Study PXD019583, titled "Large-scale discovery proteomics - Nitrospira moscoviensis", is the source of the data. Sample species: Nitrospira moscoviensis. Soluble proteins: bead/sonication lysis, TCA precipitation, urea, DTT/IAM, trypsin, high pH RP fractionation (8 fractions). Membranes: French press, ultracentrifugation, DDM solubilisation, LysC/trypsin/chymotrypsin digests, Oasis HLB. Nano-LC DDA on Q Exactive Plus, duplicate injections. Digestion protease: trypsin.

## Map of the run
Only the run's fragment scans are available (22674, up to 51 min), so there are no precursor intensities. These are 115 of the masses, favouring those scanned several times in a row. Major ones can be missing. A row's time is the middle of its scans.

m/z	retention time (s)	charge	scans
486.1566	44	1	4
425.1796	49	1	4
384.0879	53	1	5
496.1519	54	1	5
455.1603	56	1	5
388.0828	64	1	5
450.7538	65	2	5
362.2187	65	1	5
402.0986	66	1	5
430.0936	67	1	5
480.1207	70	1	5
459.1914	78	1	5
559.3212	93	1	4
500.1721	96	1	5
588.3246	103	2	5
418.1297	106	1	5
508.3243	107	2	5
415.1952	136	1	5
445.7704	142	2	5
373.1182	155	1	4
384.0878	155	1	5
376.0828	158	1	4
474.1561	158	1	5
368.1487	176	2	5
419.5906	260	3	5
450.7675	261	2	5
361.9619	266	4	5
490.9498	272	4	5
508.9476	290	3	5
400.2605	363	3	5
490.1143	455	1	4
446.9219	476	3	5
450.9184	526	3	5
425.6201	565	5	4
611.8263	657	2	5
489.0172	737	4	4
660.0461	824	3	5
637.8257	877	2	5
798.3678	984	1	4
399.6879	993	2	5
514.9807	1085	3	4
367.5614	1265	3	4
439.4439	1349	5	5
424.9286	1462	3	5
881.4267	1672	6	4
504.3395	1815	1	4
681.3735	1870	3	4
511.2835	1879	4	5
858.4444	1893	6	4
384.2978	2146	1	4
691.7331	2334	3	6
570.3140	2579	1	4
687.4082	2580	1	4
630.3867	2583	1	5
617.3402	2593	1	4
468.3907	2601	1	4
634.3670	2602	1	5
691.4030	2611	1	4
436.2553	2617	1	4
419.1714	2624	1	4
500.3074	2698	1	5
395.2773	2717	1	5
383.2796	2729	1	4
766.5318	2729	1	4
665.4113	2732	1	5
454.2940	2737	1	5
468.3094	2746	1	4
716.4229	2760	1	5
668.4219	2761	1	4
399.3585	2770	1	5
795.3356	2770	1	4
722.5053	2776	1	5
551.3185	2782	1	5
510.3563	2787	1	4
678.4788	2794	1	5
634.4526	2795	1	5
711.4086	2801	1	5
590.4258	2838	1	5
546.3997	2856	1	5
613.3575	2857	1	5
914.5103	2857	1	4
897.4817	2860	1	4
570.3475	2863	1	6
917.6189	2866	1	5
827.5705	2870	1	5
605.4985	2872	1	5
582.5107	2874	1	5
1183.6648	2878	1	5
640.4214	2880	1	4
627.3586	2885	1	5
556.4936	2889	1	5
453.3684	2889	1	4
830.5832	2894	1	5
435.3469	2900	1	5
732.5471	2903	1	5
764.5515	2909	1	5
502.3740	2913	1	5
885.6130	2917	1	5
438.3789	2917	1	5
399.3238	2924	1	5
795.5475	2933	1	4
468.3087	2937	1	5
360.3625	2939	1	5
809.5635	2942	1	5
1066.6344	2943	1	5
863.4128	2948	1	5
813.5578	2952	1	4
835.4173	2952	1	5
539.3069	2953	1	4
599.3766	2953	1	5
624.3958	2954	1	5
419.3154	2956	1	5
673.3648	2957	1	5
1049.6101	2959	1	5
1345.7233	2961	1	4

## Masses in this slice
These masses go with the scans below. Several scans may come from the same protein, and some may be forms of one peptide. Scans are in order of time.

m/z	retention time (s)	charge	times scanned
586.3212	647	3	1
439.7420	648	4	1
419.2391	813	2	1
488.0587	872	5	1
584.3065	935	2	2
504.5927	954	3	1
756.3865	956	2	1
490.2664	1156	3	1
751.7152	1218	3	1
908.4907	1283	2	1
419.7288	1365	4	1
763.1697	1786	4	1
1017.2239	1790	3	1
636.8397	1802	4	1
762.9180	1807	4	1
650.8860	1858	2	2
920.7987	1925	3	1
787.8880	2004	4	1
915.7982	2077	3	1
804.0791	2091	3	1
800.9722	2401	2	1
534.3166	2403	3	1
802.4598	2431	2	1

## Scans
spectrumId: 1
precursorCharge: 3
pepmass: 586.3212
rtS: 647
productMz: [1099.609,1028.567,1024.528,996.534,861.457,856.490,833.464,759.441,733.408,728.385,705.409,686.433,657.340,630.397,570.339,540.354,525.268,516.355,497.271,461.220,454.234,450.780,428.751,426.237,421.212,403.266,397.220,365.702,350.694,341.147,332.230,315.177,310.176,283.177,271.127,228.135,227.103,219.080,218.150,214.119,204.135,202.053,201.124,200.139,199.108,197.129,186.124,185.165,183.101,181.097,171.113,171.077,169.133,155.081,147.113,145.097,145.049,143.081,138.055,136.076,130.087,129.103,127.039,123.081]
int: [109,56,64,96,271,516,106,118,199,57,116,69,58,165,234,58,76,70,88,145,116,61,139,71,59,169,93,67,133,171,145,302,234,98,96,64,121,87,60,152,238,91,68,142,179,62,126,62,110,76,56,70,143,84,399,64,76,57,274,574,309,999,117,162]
Proposed peptide: AM[+15.9949]KNPVAATPENIAKGK via the M+1 peak - 99%
Matched peaks: {"147.11": "y1", "204.14": "y2", "332.23": "y3", "403.27": "y4", "516.36": "y5", "630.40": "y6", "759.44": "y7", "856.49": "y8", "428.75": "y8^2", "1028.57": "y10", "1099.61": "y11", "219.08": "b2", "461.22": "b4", "657.34": "b6", "728.39": "b7", "129.10": "y1-18", "130.09": "y1-17", "186.12": "y2-18", "155.08": "b2-64", "283.18": "b3-64", "397.22": "b4-64", "271.13": "b5-17^2", "341.15": "int. PEN", "525.27": "int. PENIA"}

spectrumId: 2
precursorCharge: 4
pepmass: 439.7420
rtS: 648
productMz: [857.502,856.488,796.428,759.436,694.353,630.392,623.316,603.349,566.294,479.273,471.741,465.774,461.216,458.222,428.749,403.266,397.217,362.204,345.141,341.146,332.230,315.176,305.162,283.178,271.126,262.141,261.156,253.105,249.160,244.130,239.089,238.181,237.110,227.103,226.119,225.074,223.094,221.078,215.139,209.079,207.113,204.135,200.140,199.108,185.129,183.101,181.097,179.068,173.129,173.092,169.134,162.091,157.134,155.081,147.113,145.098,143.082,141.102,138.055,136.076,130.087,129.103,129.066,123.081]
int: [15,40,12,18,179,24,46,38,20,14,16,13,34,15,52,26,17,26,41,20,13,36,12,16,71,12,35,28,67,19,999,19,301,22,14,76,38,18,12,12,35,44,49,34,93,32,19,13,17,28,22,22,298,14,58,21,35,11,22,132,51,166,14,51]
Proposed peptide: AM[+15.9949]KNPVAATPENIAKGK - 90%
Matched peaks: {"147.11": "y1", "204.14": "y2", "332.23": "y3", "403.27": "y4", "630.39": "y6", "759.44": "y7", "856.49": "y8", "428.75": "y8^2", "479.27": "y9^2", "461.22": "b4", "129.10": "y1-18", "130.09": "y1-17", "155.08": "b2-64", "283.18": "b3-64", "397.22": "b4-64", "271.13": "b5-17^2"}

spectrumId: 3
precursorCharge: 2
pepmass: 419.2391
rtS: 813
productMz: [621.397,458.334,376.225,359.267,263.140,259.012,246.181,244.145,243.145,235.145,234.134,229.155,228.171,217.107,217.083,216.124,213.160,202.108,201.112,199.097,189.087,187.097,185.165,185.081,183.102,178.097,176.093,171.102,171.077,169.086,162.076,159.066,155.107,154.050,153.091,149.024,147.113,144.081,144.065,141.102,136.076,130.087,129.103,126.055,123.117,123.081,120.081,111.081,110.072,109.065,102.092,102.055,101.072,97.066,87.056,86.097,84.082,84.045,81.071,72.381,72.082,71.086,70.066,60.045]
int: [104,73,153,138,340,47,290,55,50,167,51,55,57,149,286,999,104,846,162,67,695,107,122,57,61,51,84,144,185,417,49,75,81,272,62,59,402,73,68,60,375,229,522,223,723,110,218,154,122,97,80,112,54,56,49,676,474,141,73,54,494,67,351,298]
Proposed peptide: SEYVIVK - 99%
Matched peaks: {"147.11": "y1", "246.18": "y2", "359.27": "y3", "458.33": "y4", "621.40": "y5", "217.08": "b2", "129.10": "y1-18", "130.09": "y1-17", "228.17": "y2-18", "229.16": "y2-17", "60.05": "a1", "189.09": "a2", "376.23": "int. YVI", "72.08": "immonium V", "84.05": "immonium E-18", "84.08": "immonium K-17", "86.10": "immonium L/I", "102.06": "immonium E", "136.08": "immonium Y"}

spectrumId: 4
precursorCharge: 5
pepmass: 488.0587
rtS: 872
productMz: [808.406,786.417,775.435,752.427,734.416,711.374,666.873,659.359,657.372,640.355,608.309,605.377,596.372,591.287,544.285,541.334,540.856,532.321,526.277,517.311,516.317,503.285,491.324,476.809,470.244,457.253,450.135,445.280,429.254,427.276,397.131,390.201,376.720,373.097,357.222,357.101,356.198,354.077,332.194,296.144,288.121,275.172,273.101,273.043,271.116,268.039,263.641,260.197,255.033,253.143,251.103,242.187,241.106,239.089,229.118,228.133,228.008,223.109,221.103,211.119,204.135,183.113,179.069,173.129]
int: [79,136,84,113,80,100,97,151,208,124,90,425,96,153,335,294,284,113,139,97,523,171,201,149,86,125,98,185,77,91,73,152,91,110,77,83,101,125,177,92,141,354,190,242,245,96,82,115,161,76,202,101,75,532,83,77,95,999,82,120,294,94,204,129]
Proposed peptide: ARQTSLEHTRNIGIM[+15.9949]AHIDAGK via the M+1 peak - 85%
Matched peaks: {"204.14": "y2", "275.17": "y3", "390.20": "y4", "503.29": "y5", "711.37": "y7", "457.25": "b4", "544.29": "b5", "657.37": "b6", "786.42": "b7", "211.12": "b2-17", "526.28": "b5-18", "263.64": "b5-18^2"}

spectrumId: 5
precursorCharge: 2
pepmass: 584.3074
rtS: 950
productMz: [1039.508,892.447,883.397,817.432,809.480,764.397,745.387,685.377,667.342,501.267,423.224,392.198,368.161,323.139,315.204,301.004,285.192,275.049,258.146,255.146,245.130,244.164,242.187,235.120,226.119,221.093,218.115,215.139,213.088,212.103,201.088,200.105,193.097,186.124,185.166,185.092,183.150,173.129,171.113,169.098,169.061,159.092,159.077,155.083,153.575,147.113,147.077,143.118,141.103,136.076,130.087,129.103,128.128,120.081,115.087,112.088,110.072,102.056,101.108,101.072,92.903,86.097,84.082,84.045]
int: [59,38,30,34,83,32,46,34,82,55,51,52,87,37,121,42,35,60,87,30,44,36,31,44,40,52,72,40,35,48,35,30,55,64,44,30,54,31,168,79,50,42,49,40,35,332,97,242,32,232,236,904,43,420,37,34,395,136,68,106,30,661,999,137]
Proposed peptide: KGVSEPFFEK - 99%
Matched peaks: {"147.11": "y1", "423.22": "y3", "667.34": "y5", "1039.51": "y9", "186.12": "b2", "285.19": "b3", "501.27": "b5", "745.39": "b7", "892.45": "b8", "129.10": "y1-18", "130.09": "y1-17", "258.15": "y2-18", "169.10": "b2-17", "101.11": "a1", "392.20": "int. PFF", "84.05": "immonium E-18", "84.08": "immonium K-17", "102.06": "immonium E", "120.08": "immonium F"}

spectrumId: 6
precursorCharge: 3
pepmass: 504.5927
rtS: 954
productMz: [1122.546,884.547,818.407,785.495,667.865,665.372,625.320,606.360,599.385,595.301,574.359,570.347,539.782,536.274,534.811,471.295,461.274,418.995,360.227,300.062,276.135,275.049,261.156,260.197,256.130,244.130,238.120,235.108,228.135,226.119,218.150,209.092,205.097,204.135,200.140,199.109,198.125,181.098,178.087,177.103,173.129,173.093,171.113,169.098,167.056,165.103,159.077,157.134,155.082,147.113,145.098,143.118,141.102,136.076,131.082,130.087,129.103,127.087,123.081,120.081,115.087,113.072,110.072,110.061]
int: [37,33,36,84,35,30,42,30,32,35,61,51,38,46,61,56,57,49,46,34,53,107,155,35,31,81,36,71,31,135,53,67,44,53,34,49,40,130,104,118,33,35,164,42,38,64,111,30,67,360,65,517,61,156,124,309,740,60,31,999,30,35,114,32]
Proposed peptide: TGFQFDRTQAVNK - 90%
Matched peaks: {"147.11": "y1", "261.16": "y2", "131.08": "y2^2", "360.23": "y3", "539.78": "y9^2", "159.08": "b2", "129.10": "y1-18", "130.09": "y1-17", "244.13": "y2-17", "595.30": "y10-17^2", "120.08": "immonium F"}

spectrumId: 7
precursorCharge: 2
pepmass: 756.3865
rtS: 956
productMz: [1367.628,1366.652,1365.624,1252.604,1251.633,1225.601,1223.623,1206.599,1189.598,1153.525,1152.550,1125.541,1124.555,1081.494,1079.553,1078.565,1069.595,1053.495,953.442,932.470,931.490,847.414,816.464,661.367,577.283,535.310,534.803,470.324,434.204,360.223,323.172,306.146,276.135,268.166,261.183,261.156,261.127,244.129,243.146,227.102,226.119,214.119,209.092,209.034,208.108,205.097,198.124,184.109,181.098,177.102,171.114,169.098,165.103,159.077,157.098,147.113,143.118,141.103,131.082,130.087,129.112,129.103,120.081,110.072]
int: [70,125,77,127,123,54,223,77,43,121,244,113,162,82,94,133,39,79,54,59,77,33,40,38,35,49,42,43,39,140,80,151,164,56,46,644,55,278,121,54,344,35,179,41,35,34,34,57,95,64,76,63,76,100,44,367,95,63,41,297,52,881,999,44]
The same neutral mass as scan 6, in a different charge state and at about the same time. Recurring here: scan 6's b2, y1, y2 and y3.
Proposed peptide: TGFQFDRTQAVNK - 99%
Matched peaks: {"147.11": "y1", "261.16": "y2", "360.22": "y3", "816.46": "y7", "931.49": "y8", "1078.57": "y9", "1206.60": "y10", "159.08": "b2", "306.15": "b3", "434.20": "b4", "953.44": "b8", "1081.49": "b9", "1152.55": "b10", "1251.63": "b11", "129.10": "y1-18", "130.09": "y1-17", "243.15": "y2-18", "244.13": "y2-17", "1189.60": "y10-17", "131.08": "a2", "1124.56": "a10", "1223.62": "a11", "143.12": "int. AV-28", "171.11": "int. AV", "177.10": "int. GF-28", "205.10": "int. GF", "214.12": "int. VN", "276.14": "int. FQ", "120.08": "immonium F"}

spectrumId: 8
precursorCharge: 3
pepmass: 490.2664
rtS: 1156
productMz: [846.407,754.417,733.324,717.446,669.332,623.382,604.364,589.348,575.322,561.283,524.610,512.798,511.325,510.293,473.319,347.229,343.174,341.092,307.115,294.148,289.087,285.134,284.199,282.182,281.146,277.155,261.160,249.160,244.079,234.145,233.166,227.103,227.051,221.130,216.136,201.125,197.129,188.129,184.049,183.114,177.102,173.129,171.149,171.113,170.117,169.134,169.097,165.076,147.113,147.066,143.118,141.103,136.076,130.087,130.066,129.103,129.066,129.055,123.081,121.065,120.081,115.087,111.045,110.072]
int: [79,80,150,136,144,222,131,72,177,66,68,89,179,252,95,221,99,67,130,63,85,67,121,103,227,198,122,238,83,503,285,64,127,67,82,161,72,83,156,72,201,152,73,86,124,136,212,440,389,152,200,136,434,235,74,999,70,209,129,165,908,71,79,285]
Proposed peptide: ADRM[+15.9949]VSGILYISK - 99%
Matched peaks: {"147.11": "y1", "234.15": "y2", "347.23": "y3", "510.29": "y4", "623.38": "y5", "343.17": "b3", "733.32": "b7", "846.41": "b8", "129.10": "y1-18", "130.09": "y1-17", "216.14": "y2-18", "669.33": "b7-64", "284.20": "int. GIL", "136.08": "immonium Y"}

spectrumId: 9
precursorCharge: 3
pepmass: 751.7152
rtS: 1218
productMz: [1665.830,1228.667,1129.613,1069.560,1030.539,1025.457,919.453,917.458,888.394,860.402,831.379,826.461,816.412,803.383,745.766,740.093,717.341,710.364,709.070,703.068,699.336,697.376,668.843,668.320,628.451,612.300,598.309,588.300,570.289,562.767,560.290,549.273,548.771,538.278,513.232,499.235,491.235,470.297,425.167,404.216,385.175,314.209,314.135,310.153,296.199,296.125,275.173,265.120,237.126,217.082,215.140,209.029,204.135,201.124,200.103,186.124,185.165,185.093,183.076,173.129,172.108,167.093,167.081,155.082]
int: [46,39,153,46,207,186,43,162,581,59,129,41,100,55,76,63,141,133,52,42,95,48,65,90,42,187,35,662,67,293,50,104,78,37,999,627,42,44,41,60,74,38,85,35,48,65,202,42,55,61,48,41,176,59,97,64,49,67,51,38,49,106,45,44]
Proposed peptide: [-17.0265]-QTGGRGQYGHVVLTVEPSEAGK - 99%
Matched peaks: {"204.14": "y2", "275.17": "y3", "404.22": "y4", "588.30": "y6", "717.34": "y7", "816.41": "y8", "917.46": "y9", "1030.54": "y10", "1129.61": "y11", "1228.67": "y12", "668.32": "b7", "831.38": "b8", "888.39": "b9", "1025.46": "b10", "513.23": "b10^2", "562.77": "b11^2", "612.30": "b12^2", "668.84": "b13^2", "1665.83": "b16", "186.12": "y2-18", "237.13": "y5-18^2", "570.29": "y6-18", "699.34": "y7-18", "710.36": "b14-18^2", "185.09": "a2", "803.38": "a8", "860.40": "a9", "173.13": "int. TV-28", "201.12": "int. TV", "215.14": "int. LT", "217.08": "int. SE", "296.13": "int. EPS-18", "296.20": "int. VLT-18", "314.14": "int. EPS", "314.21": "int. VLT", "385.18": "int. PSEA"}

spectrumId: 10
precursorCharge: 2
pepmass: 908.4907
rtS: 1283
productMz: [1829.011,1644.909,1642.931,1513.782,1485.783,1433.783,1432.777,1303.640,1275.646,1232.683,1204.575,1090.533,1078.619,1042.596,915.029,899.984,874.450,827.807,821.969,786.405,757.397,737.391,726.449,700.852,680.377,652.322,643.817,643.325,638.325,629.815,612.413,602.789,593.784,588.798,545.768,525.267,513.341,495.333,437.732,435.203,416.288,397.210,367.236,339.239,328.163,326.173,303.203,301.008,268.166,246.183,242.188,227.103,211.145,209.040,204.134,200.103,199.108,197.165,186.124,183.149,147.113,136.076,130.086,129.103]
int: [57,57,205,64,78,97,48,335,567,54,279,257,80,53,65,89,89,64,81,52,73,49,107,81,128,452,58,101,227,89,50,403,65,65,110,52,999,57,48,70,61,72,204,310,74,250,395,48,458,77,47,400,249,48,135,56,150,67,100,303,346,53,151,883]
Proposed peptide: none found

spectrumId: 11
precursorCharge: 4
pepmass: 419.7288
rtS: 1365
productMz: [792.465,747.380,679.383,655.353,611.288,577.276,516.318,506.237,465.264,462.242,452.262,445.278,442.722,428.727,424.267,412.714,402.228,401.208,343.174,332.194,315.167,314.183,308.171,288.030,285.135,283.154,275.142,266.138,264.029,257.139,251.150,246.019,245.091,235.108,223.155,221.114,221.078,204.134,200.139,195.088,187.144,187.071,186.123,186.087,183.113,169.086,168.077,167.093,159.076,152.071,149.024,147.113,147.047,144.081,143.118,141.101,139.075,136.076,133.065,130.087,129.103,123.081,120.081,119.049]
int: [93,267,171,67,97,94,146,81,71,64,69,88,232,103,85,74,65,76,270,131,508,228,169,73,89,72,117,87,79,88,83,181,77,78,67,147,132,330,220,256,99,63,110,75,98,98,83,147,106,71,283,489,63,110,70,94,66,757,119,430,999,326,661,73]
Proposed peptide: DARYALGHIYALQGK - 99%
Matched peaks: {"147.11": "y1", "204.13": "y2", "332.19": "y3", "445.28": "y4", "516.32": "y5", "679.38": "y6", "792.47": "y7", "465.26": "y8^2", "187.07": "b2", "343.17": "b3", "506.24": "b4", "577.28": "b5", "747.38": "b7", "442.72": "b8^2", "129.10": "y1-18", "130.09": "y1-17", "186.12": "y2-18", "314.18": "y3-18", "315.17": "y3-17", "159.08": "a2", "308.17": "int. LGH", "136.08": "immonium Y"}

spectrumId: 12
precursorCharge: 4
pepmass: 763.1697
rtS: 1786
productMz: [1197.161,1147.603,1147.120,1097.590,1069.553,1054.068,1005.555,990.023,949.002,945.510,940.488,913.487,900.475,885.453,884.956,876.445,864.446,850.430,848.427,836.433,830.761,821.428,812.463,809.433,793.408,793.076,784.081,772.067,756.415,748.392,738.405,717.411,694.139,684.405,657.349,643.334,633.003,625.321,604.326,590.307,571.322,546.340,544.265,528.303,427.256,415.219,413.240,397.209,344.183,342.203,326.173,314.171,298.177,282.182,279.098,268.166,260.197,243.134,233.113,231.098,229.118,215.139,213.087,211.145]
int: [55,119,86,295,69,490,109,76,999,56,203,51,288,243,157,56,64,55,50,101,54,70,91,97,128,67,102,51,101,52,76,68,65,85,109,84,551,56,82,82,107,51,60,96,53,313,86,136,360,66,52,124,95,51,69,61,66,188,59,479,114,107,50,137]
Proposed peptide: TELAIEVVSPLPPLQYRASSSTYGVSRK via the M+1 peak - 90%
Matched peaks: {"546.34": "y5", "900.48": "y16^2", "949.00": "y17^2", "633.00": "y17^3", "1054.07": "y19^2", "1097.59": "y20^2", "1147.12": "y21^2", "231.10": "b2", "344.18": "b3", "415.22": "b4", "528.30": "b5", "657.35": "b6", "756.42": "b7", "940.49": "y17-17^2", "213.09": "b2-18", "326.17": "b3-18", "397.21": "b4-18", "738.41": "b7-18", "211.15": "int. PL", "215.14": "int. EL-28", "229.12": "int. EV", "243.13": "int. EL", "298.18": "int. SPL", "314.17": "int. ELA", "342.20": "int. IEV", "413.24": "int. AIEV", "427.26": "int. ELAI"}

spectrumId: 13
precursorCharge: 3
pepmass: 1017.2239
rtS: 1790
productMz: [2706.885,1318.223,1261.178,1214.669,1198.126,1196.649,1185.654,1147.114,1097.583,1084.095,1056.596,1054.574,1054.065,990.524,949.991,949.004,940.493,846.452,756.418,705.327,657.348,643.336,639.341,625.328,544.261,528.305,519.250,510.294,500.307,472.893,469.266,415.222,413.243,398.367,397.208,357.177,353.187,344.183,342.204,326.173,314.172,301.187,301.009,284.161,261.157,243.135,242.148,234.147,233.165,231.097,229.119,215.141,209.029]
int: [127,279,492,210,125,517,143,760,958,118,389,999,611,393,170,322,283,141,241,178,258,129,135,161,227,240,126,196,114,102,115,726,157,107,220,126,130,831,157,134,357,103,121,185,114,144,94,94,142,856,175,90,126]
Proposed peptide: TELAIEVVSPLPPLQYRASSSTYGVSRK via the M+1 peak - 90%
Matched peaks: {"949.00": "y17^2", "1054.07": "y19^2", "1097.58": "y20^2", "1147.11": "y21^2", "1196.65": "y22^2", "1261.18": "y23^2", "231.10": "b2", "344.18": "b3", "415.22": "b4", "528.31": "b5", "657.35": "b6", "756.42": "b7", "940.49": "y17-17^2", "326.17": "b3-18", "397.21": "b4-18", "510.29": "b5-18", "639.34": "b6-18", "500.31": "a5", "215.14": "int. EL-28", "229.12": "int. EV", "243.14": "int. EL", "284.16": "int. VSP", "314.17": "int. ELA", "342.20": "int. IEV", "413.24": "int. AIEV", "1054.57": "y19^2 13C"}

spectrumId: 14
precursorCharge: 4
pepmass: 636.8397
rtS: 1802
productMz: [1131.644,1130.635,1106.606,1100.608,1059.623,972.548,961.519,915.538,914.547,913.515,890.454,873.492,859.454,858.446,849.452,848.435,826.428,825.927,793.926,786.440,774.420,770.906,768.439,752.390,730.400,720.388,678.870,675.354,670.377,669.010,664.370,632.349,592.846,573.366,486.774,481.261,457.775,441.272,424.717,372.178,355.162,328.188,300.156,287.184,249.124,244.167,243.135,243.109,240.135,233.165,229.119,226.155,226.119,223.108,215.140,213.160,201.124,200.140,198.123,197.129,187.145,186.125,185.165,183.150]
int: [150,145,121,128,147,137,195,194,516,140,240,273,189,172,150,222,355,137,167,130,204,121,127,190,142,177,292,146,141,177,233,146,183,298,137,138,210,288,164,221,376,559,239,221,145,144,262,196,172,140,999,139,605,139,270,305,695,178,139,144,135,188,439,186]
Proposed peptide: VEVLVPQEFM[+15.9949]GDVIGNLN[+0.9840]GRRGK - 85%; alternatively VEVLVPQEFM[+15.9949]GDVIGN[+0.9840]LNGRRGK - 10%
Localization is not certain.
Matched peaks (top candidate): {"573.37": "y5", "287.18": "y5^2", "972.55": "y9", "486.77": "y9^2", "592.85": "y11^2", "678.87": "y13^2", "752.39": "y14^2", "825.93": "y15^2", "890.45": "y16^2", "669.01": "y18^3", "229.12": "b2", "328.19": "b3", "441.27": "b4", "186.13": "y2-18", "720.39": "y14-64^2", "793.93": "y15-64^2", "858.45": "y16-64^2", "201.12": "a2", "632.35": "p-18^4", "355.16": "int. PQE"}

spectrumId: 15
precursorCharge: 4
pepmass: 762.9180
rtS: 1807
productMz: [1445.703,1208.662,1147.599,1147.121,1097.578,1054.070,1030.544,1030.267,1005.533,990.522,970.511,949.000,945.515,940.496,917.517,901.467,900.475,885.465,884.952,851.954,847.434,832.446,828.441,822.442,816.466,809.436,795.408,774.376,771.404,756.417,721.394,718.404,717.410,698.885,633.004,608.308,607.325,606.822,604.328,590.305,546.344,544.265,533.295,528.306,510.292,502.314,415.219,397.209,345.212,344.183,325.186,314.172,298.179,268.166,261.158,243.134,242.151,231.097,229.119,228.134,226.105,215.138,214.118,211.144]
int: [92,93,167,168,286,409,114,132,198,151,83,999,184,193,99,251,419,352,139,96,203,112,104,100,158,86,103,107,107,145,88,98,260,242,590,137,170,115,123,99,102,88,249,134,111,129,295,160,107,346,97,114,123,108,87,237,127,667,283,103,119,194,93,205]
Proposed peptide: TELAIEVVSPLPPLQYRASSSTYGVSRK - 90%
Matched peaks: {"546.34": "y5", "795.41": "y14^2", "851.95": "y15^2", "900.48": "y16^2", "949.00": "y17^2", "633.00": "y17^3", "1005.53": "y18^2", "1054.07": "y19^2", "1097.58": "y20^2", "1147.12": "y21^2", "231.10": "b2", "344.18": "b3", "415.22": "b4", "528.31": "b5", "756.42": "b7", "940.50": "y17-17^2", "397.21": "b4-18", "510.29": "b5-18", "945.52": "b17-17^2", "211.14": "int. PL", "215.14": "int. EL-28", "229.12": "int. EV", "242.15": "int. LQ", "243.13": "int. EL", "298.18": "int. SPL", "314.17": "int. ELA"}

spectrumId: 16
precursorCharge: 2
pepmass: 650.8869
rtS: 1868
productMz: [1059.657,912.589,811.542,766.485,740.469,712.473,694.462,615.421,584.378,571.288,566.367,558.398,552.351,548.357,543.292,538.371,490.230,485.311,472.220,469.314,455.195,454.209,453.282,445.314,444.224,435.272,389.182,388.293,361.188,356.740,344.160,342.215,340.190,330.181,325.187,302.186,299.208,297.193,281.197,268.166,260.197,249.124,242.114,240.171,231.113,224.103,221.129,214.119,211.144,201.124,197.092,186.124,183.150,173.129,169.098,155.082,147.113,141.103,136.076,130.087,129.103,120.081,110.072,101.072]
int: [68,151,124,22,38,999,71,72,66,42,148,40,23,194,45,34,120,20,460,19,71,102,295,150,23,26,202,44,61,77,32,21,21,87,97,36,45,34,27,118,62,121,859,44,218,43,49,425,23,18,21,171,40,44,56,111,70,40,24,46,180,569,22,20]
Proposed peptide: unknown

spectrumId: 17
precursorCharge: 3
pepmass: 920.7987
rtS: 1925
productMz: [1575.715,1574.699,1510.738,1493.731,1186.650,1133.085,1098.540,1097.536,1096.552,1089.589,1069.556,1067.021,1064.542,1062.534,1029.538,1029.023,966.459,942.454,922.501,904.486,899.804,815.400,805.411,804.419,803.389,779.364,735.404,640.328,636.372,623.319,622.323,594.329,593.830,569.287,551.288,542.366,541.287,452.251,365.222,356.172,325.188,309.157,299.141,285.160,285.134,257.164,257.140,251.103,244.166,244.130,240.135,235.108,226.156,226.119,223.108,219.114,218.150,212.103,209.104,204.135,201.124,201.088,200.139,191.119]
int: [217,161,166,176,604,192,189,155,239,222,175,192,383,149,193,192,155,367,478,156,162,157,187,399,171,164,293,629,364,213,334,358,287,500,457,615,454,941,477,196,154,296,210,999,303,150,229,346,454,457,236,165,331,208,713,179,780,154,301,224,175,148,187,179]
Proposed peptide: ANVFHAYYGRM[+15.9949]FTPPNLEAISFAK - 99%
Matched peaks: {"218.15": "y2", "365.22": "y3", "452.25": "y4", "636.37": "y6", "1089.59": "y10", "1186.65": "y11", "593.83": "y11^2", "1096.55": "y19^2", "285.16": "b3", "569.29": "b5", "640.33": "b6", "803.39": "b7", "966.46": "b8", "1574.70": "b13", "1098.54": "b19^2", "200.14": "y2-18", "201.12": "y2-17", "622.32": "b6-18", "1510.74": "b13-64", "779.36": "b13-17^2", "257.16": "a3", "541.29": "a5", "309.16": "int. PPN", "325.19": "int. PNL", "356.17": "int. FHA", "551.29": "int. PPNLE", "594.33": "y11^2 13C", "1575.72": "b13 13C"}

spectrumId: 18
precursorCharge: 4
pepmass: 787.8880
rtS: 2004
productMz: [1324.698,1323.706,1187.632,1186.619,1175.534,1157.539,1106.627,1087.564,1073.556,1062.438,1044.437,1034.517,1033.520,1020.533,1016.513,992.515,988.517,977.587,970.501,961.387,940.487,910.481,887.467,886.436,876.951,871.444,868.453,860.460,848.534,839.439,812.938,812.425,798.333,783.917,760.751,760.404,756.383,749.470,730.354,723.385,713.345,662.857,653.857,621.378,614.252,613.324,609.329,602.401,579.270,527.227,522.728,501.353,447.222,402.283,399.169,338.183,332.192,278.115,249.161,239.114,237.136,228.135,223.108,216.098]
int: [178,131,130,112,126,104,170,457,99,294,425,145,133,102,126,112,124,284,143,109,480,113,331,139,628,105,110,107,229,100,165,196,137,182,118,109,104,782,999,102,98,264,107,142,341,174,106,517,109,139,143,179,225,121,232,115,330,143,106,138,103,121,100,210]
Proposed peptide: TNSSHSPSYTIYNASITHVFPLPWDGQK via the M+1 peak - 95%
Matched peaks: {"332.19": "y3", "447.22": "y4", "730.35": "y6", "940.49": "y8", "1087.56": "y9", "1186.62": "y10", "1323.71": "y11", "812.94": "y14^2", "216.10": "b2", "527.23": "b5", "614.25": "b6", "798.33": "b8", "961.39": "b9", "1062.44": "b10", "1175.53": "b11", "760.40": "y13-18^2", "839.44": "y15-18^2", "1034.52": "y18-18^2", "1044.44": "b10-18", "522.73": "b10-18^2", "1157.54": "b11-18", "579.27": "b11-18^2", "237.14": "int. HV", "239.11": "int. TH", "278.12": "int. YN", "338.18": "int. THV", "399.17": "int. PWD", "1187.63": "y10 13C", "1324.70": "y11 13C"}

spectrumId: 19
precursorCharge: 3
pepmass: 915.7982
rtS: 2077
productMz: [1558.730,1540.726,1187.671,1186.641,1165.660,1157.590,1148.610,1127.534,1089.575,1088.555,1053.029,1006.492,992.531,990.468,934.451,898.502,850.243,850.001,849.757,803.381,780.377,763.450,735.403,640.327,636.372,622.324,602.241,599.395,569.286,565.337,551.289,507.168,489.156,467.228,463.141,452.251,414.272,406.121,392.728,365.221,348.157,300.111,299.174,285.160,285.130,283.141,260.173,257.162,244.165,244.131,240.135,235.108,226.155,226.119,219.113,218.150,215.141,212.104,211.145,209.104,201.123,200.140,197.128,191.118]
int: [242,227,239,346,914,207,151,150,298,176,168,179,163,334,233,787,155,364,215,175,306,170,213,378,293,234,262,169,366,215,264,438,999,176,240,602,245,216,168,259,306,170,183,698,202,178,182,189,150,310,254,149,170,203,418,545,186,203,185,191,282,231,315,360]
Proposed peptide: ANVFHAYYGRMFTPPNLEAISFAK via the M+1 peak - 99%
Matched peaks: {"218.15": "y2", "365.22": "y3", "452.25": "y4", "565.34": "y5", "636.37": "y6", "992.53": "y9", "1089.58": "y10", "1186.64": "y11", "1053.03": "y18^2", "1088.56": "y19^2", "285.16": "b3", "569.29": "b5", "640.33": "b6", "803.38": "b7", "1558.73": "b13", "990.47": "b17^2", "200.14": "y2-18", "201.12": "y2-17", "1540.73": "b13-18", "257.16": "a3", "622.32": "int. PPNLEA"}

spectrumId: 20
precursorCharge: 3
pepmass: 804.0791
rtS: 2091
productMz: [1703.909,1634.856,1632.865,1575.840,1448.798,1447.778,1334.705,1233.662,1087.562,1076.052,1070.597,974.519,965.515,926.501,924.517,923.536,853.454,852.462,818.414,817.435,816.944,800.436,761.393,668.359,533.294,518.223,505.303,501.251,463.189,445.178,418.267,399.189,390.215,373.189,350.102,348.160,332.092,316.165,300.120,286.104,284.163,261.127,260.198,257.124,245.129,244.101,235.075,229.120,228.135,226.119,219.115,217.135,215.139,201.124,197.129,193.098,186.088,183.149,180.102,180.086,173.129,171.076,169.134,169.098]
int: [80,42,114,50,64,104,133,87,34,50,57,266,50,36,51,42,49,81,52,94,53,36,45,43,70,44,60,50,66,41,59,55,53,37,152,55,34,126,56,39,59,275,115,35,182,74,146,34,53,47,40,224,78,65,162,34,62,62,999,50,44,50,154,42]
Proposed peptide: IM[+15.9949]SDPFAGQLTYFRVYSGTLK - 99%
Matched peaks: {"260.20": "y2", "418.27": "y4", "505.30": "y5", "668.36": "y6", "923.54": "y8", "1070.60": "y9", "1233.66": "y10", "1334.71": "y11", "1447.78": "y12", "1575.84": "y13", "1632.87": "y14", "816.94": "y14^2", "1703.91": "y15", "852.46": "y15^2", "974.52": "y17^2", "261.13": "b2", "348.16": "b3", "463.19": "b4", "201.12": "y4-17^2", "965.52": "y17-18^2", "197.13": "b2-64", "284.16": "b3-64", "399.19": "b4-64", "445.18": "b4-18", "257.12": "int. AGQ", "300.12": "int. SDP", "316.17": "int. PFA", "332.09": "int. M[+15.9949]SD-18", "350.10": "int. M[+15.9949]SD", "373.19": "int. PFAG"}

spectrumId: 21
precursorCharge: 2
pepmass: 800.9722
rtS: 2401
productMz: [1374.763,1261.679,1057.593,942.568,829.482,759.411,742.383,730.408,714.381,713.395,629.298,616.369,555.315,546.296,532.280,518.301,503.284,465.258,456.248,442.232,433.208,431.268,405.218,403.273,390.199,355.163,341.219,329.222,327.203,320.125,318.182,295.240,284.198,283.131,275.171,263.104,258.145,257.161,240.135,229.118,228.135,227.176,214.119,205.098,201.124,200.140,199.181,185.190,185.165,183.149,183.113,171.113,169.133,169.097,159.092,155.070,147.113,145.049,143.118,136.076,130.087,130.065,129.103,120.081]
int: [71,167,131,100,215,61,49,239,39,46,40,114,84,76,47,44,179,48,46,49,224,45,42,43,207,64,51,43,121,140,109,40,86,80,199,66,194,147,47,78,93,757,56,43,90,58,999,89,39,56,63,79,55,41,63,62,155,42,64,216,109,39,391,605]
Proposed peptide: LLLGFDIVNLLDQK - 99%
Matched peaks: {"147.11": "y1", "275.17": "y2", "390.20": "y3", "503.28": "y4", "616.37": "y5", "730.41": "y6", "829.48": "y7", "942.57": "y8", "1057.59": "y9", "1261.68": "y11", "1374.76": "y12", "227.18": "b2", "129.10": "y1-18", "130.09": "y1-17", "257.16": "y2-18", "258.15": "y2-17", "199.18": "a2", "143.12": "int. LG-28", "171.11": "int. LG", "200.14": "int. NL-28", "201.12": "int. DI-28", "205.10": "int. GF", "214.12": "int. VN", "228.14": "int. NL", "229.12": "int. DI", "263.10": "int. FD", "284.20": "int. LLG", "318.18": "int. LGF", "320.13": "int. GFD", "327.20": "int. IVN", "341.22": "int. NLL", "431.27": "int. LLGF", "433.21": "int. LGFD", "442.23": "int. DIVN", "456.25": "int. NLLD", "120.08": "immonium F"}

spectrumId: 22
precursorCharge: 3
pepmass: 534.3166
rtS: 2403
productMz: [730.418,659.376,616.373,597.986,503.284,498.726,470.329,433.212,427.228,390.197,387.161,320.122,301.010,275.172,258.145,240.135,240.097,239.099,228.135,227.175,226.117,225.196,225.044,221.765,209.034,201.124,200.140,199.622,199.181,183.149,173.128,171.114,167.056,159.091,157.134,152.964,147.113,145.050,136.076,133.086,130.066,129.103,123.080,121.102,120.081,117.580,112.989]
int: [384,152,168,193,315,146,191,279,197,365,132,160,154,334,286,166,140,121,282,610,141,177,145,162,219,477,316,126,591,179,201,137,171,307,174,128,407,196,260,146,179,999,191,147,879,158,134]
The same neutral mass as scan 21, at another charge and at about the same time. Shared peaks include scan 21's b2, y1, y2, y3, y4, y5 and y6.
Proposed peptide: LLLGFDIVNLLDQK - 99%
Matched peaks: {"147.11": "y1", "275.17": "y2", "390.20": "y3", "503.28": "y4", "616.37": "y5", "730.42": "y6", "227.18": "b2", "659.38": "b6", "129.10": "y1-18", "258.15": "y2-17", "199.18": "a2", "433.21": "int. LGFD", "120.08": "immonium F"}

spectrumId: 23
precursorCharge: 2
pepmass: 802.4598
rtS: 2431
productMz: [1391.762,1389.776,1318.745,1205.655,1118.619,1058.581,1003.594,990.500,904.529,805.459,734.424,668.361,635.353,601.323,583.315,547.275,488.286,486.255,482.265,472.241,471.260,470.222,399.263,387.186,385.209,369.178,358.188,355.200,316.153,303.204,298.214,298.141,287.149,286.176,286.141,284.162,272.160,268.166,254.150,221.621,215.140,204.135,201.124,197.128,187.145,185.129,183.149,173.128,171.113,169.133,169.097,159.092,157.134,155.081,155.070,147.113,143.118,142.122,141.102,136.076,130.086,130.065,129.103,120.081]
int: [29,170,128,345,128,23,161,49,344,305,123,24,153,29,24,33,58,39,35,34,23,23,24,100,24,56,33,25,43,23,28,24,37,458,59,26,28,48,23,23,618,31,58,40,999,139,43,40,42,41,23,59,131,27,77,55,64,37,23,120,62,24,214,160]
Proposed peptide: TIALSDVVAVFRALE - 99%
Matched peaks: {"488.29": "y4", "635.35": "y5", "734.42": "y6", "805.46": "y7", "904.53": "y8", "1003.59": "y9", "1118.62": "y10", "1205.66": "y11", "1318.75": "y12", "1389.78": "y13", "215.14": "b2", "286.18": "b3", "399.26": "b4", "601.32": "b6", "471.26": "y4-17", "197.13": "b2-18", "268.17": "b3-18", "583.32": "b6-18", "187.15": "a2", "143.12": "int. VA-28", "157.13": "int. IA-28", "171.11": "int. VA", "173.13": "int. LS-28", "185.13": "int. IA", "201.12": "int. LS", "254.15": "int. ALS-18", "272.16": "int. ALS", "298.14": "int. LSD-18", "298.21": "int. IAL", "316.15": "int. LSD", "385.21": "int. DVVA", "387.19": "int. ALSD", "120.08": "immonium F"}

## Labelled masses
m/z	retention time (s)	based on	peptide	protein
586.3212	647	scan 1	AM[+15.9949]KNPVAATPENIAKGK via the M+1 peak	Putative Monoheme cytochrome c (A0A0K2GHH6)
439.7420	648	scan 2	AM[+15.9949]KNPVAATPENIAKGK	Putative Monoheme cytochrome c (A0A0K2GHH6)
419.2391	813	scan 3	SEYVIVK	Putative TonB-dependent siderophore receptor (A0A0K2GG49)
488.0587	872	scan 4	ARQTSLEHTRNIGIM[+15.9949]AHIDAGK via the M+1 peak	fusA
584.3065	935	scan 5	KGVSEPFFEK	sqr
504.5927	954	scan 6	TGFQFDRTQAVNK	Putative TonB-dependent siderophore receptor (A0A0K2GG49)
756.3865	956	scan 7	TGFQFDRTQAVNK	Putative TonB-dependent siderophore receptor (A0A0K2GG49)
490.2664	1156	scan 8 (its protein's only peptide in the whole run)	ADRM[+15.9949]VSGILYISK	Cell division protein FtsX (A0A0K2GH69) (rests on one peptide)
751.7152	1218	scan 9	[-17.0265]-QTGGRGQYGHVVLTVEPSEAGK	fusA
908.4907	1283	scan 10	unlabelled	-
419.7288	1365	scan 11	DARYALGHIYALQGK	Putative Type IV pilus biogenesis/stability protein PilW (A0A0K2GGJ3)
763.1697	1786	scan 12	TELAIEVVSPLPPLQYRASSSTYGVSRK via the M+1 peak	Putative TonB-dependent siderophore receptor (A0A0K2GG49)
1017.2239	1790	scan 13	TELAIEVVSPLPPLQYRASSSTYGVSRK via the M+1 peak	Putative TonB-dependent siderophore receptor (A0A0K2GG49)
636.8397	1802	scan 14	VEVLVPQEFM[+15.9949]GDVIGNLN[+0.9840]GRRGK (site uncertain)	fusA
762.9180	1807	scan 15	TELAIEVVSPLPPLQYRASSSTYGVSRK	Putative TonB-dependent siderophore receptor (A0A0K2GG49)
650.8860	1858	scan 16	unlabelled	-
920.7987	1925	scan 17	ANVFHAYYGRM[+15.9949]FTPPNLEAISFAK	Putative TonB-dependent siderophore receptor (A0A0K2GG49)
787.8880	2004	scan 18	TNSSHSPSYTIYNASITHVFPLPWDGQK via the M+1 peak	Putative TonB-dependent siderophore receptor (A0A0K2GG49)
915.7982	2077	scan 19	ANVFHAYYGRMFTPPNLEAISFAK via the M+1 peak	Putative TonB-dependent siderophore receptor (A0A0K2GG49)
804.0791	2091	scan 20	IM[+15.9949]SDPFAGQLTYFRVYSGTLK	fusA
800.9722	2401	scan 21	LLLGFDIVNLLDQK	Putative TonB-dependent siderophore receptor (A0A0K2GG49)
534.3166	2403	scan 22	LLLGFDIVNLLDQK	Putative TonB-dependent siderophore receptor (A0A0K2GG49)
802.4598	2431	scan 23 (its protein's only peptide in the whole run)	TIALSDVVAVFRALE	Uncharacterized protein (A0A0K2GC07) (rests on one peptide)

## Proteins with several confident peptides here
- Scans 3, 6, 7, 12, 13, 15, 17, 18, 19, 21 and 22: 6 peptides of Putative TonB-dependent siderophore receptor (NITMOv2_3447, A0A0K2GG49). These scans cover residues 100-106, 123-150, 456-468, 542-565 and 735-776 of its 807 residues.
- Scans 4, 9, 14 and 20: 4 peptides of Elongation factor G (fusA, A0A0K2G9I2). These scans cover residues 2-23, 316-336, 499-520 and 607-629 of its 693 residues.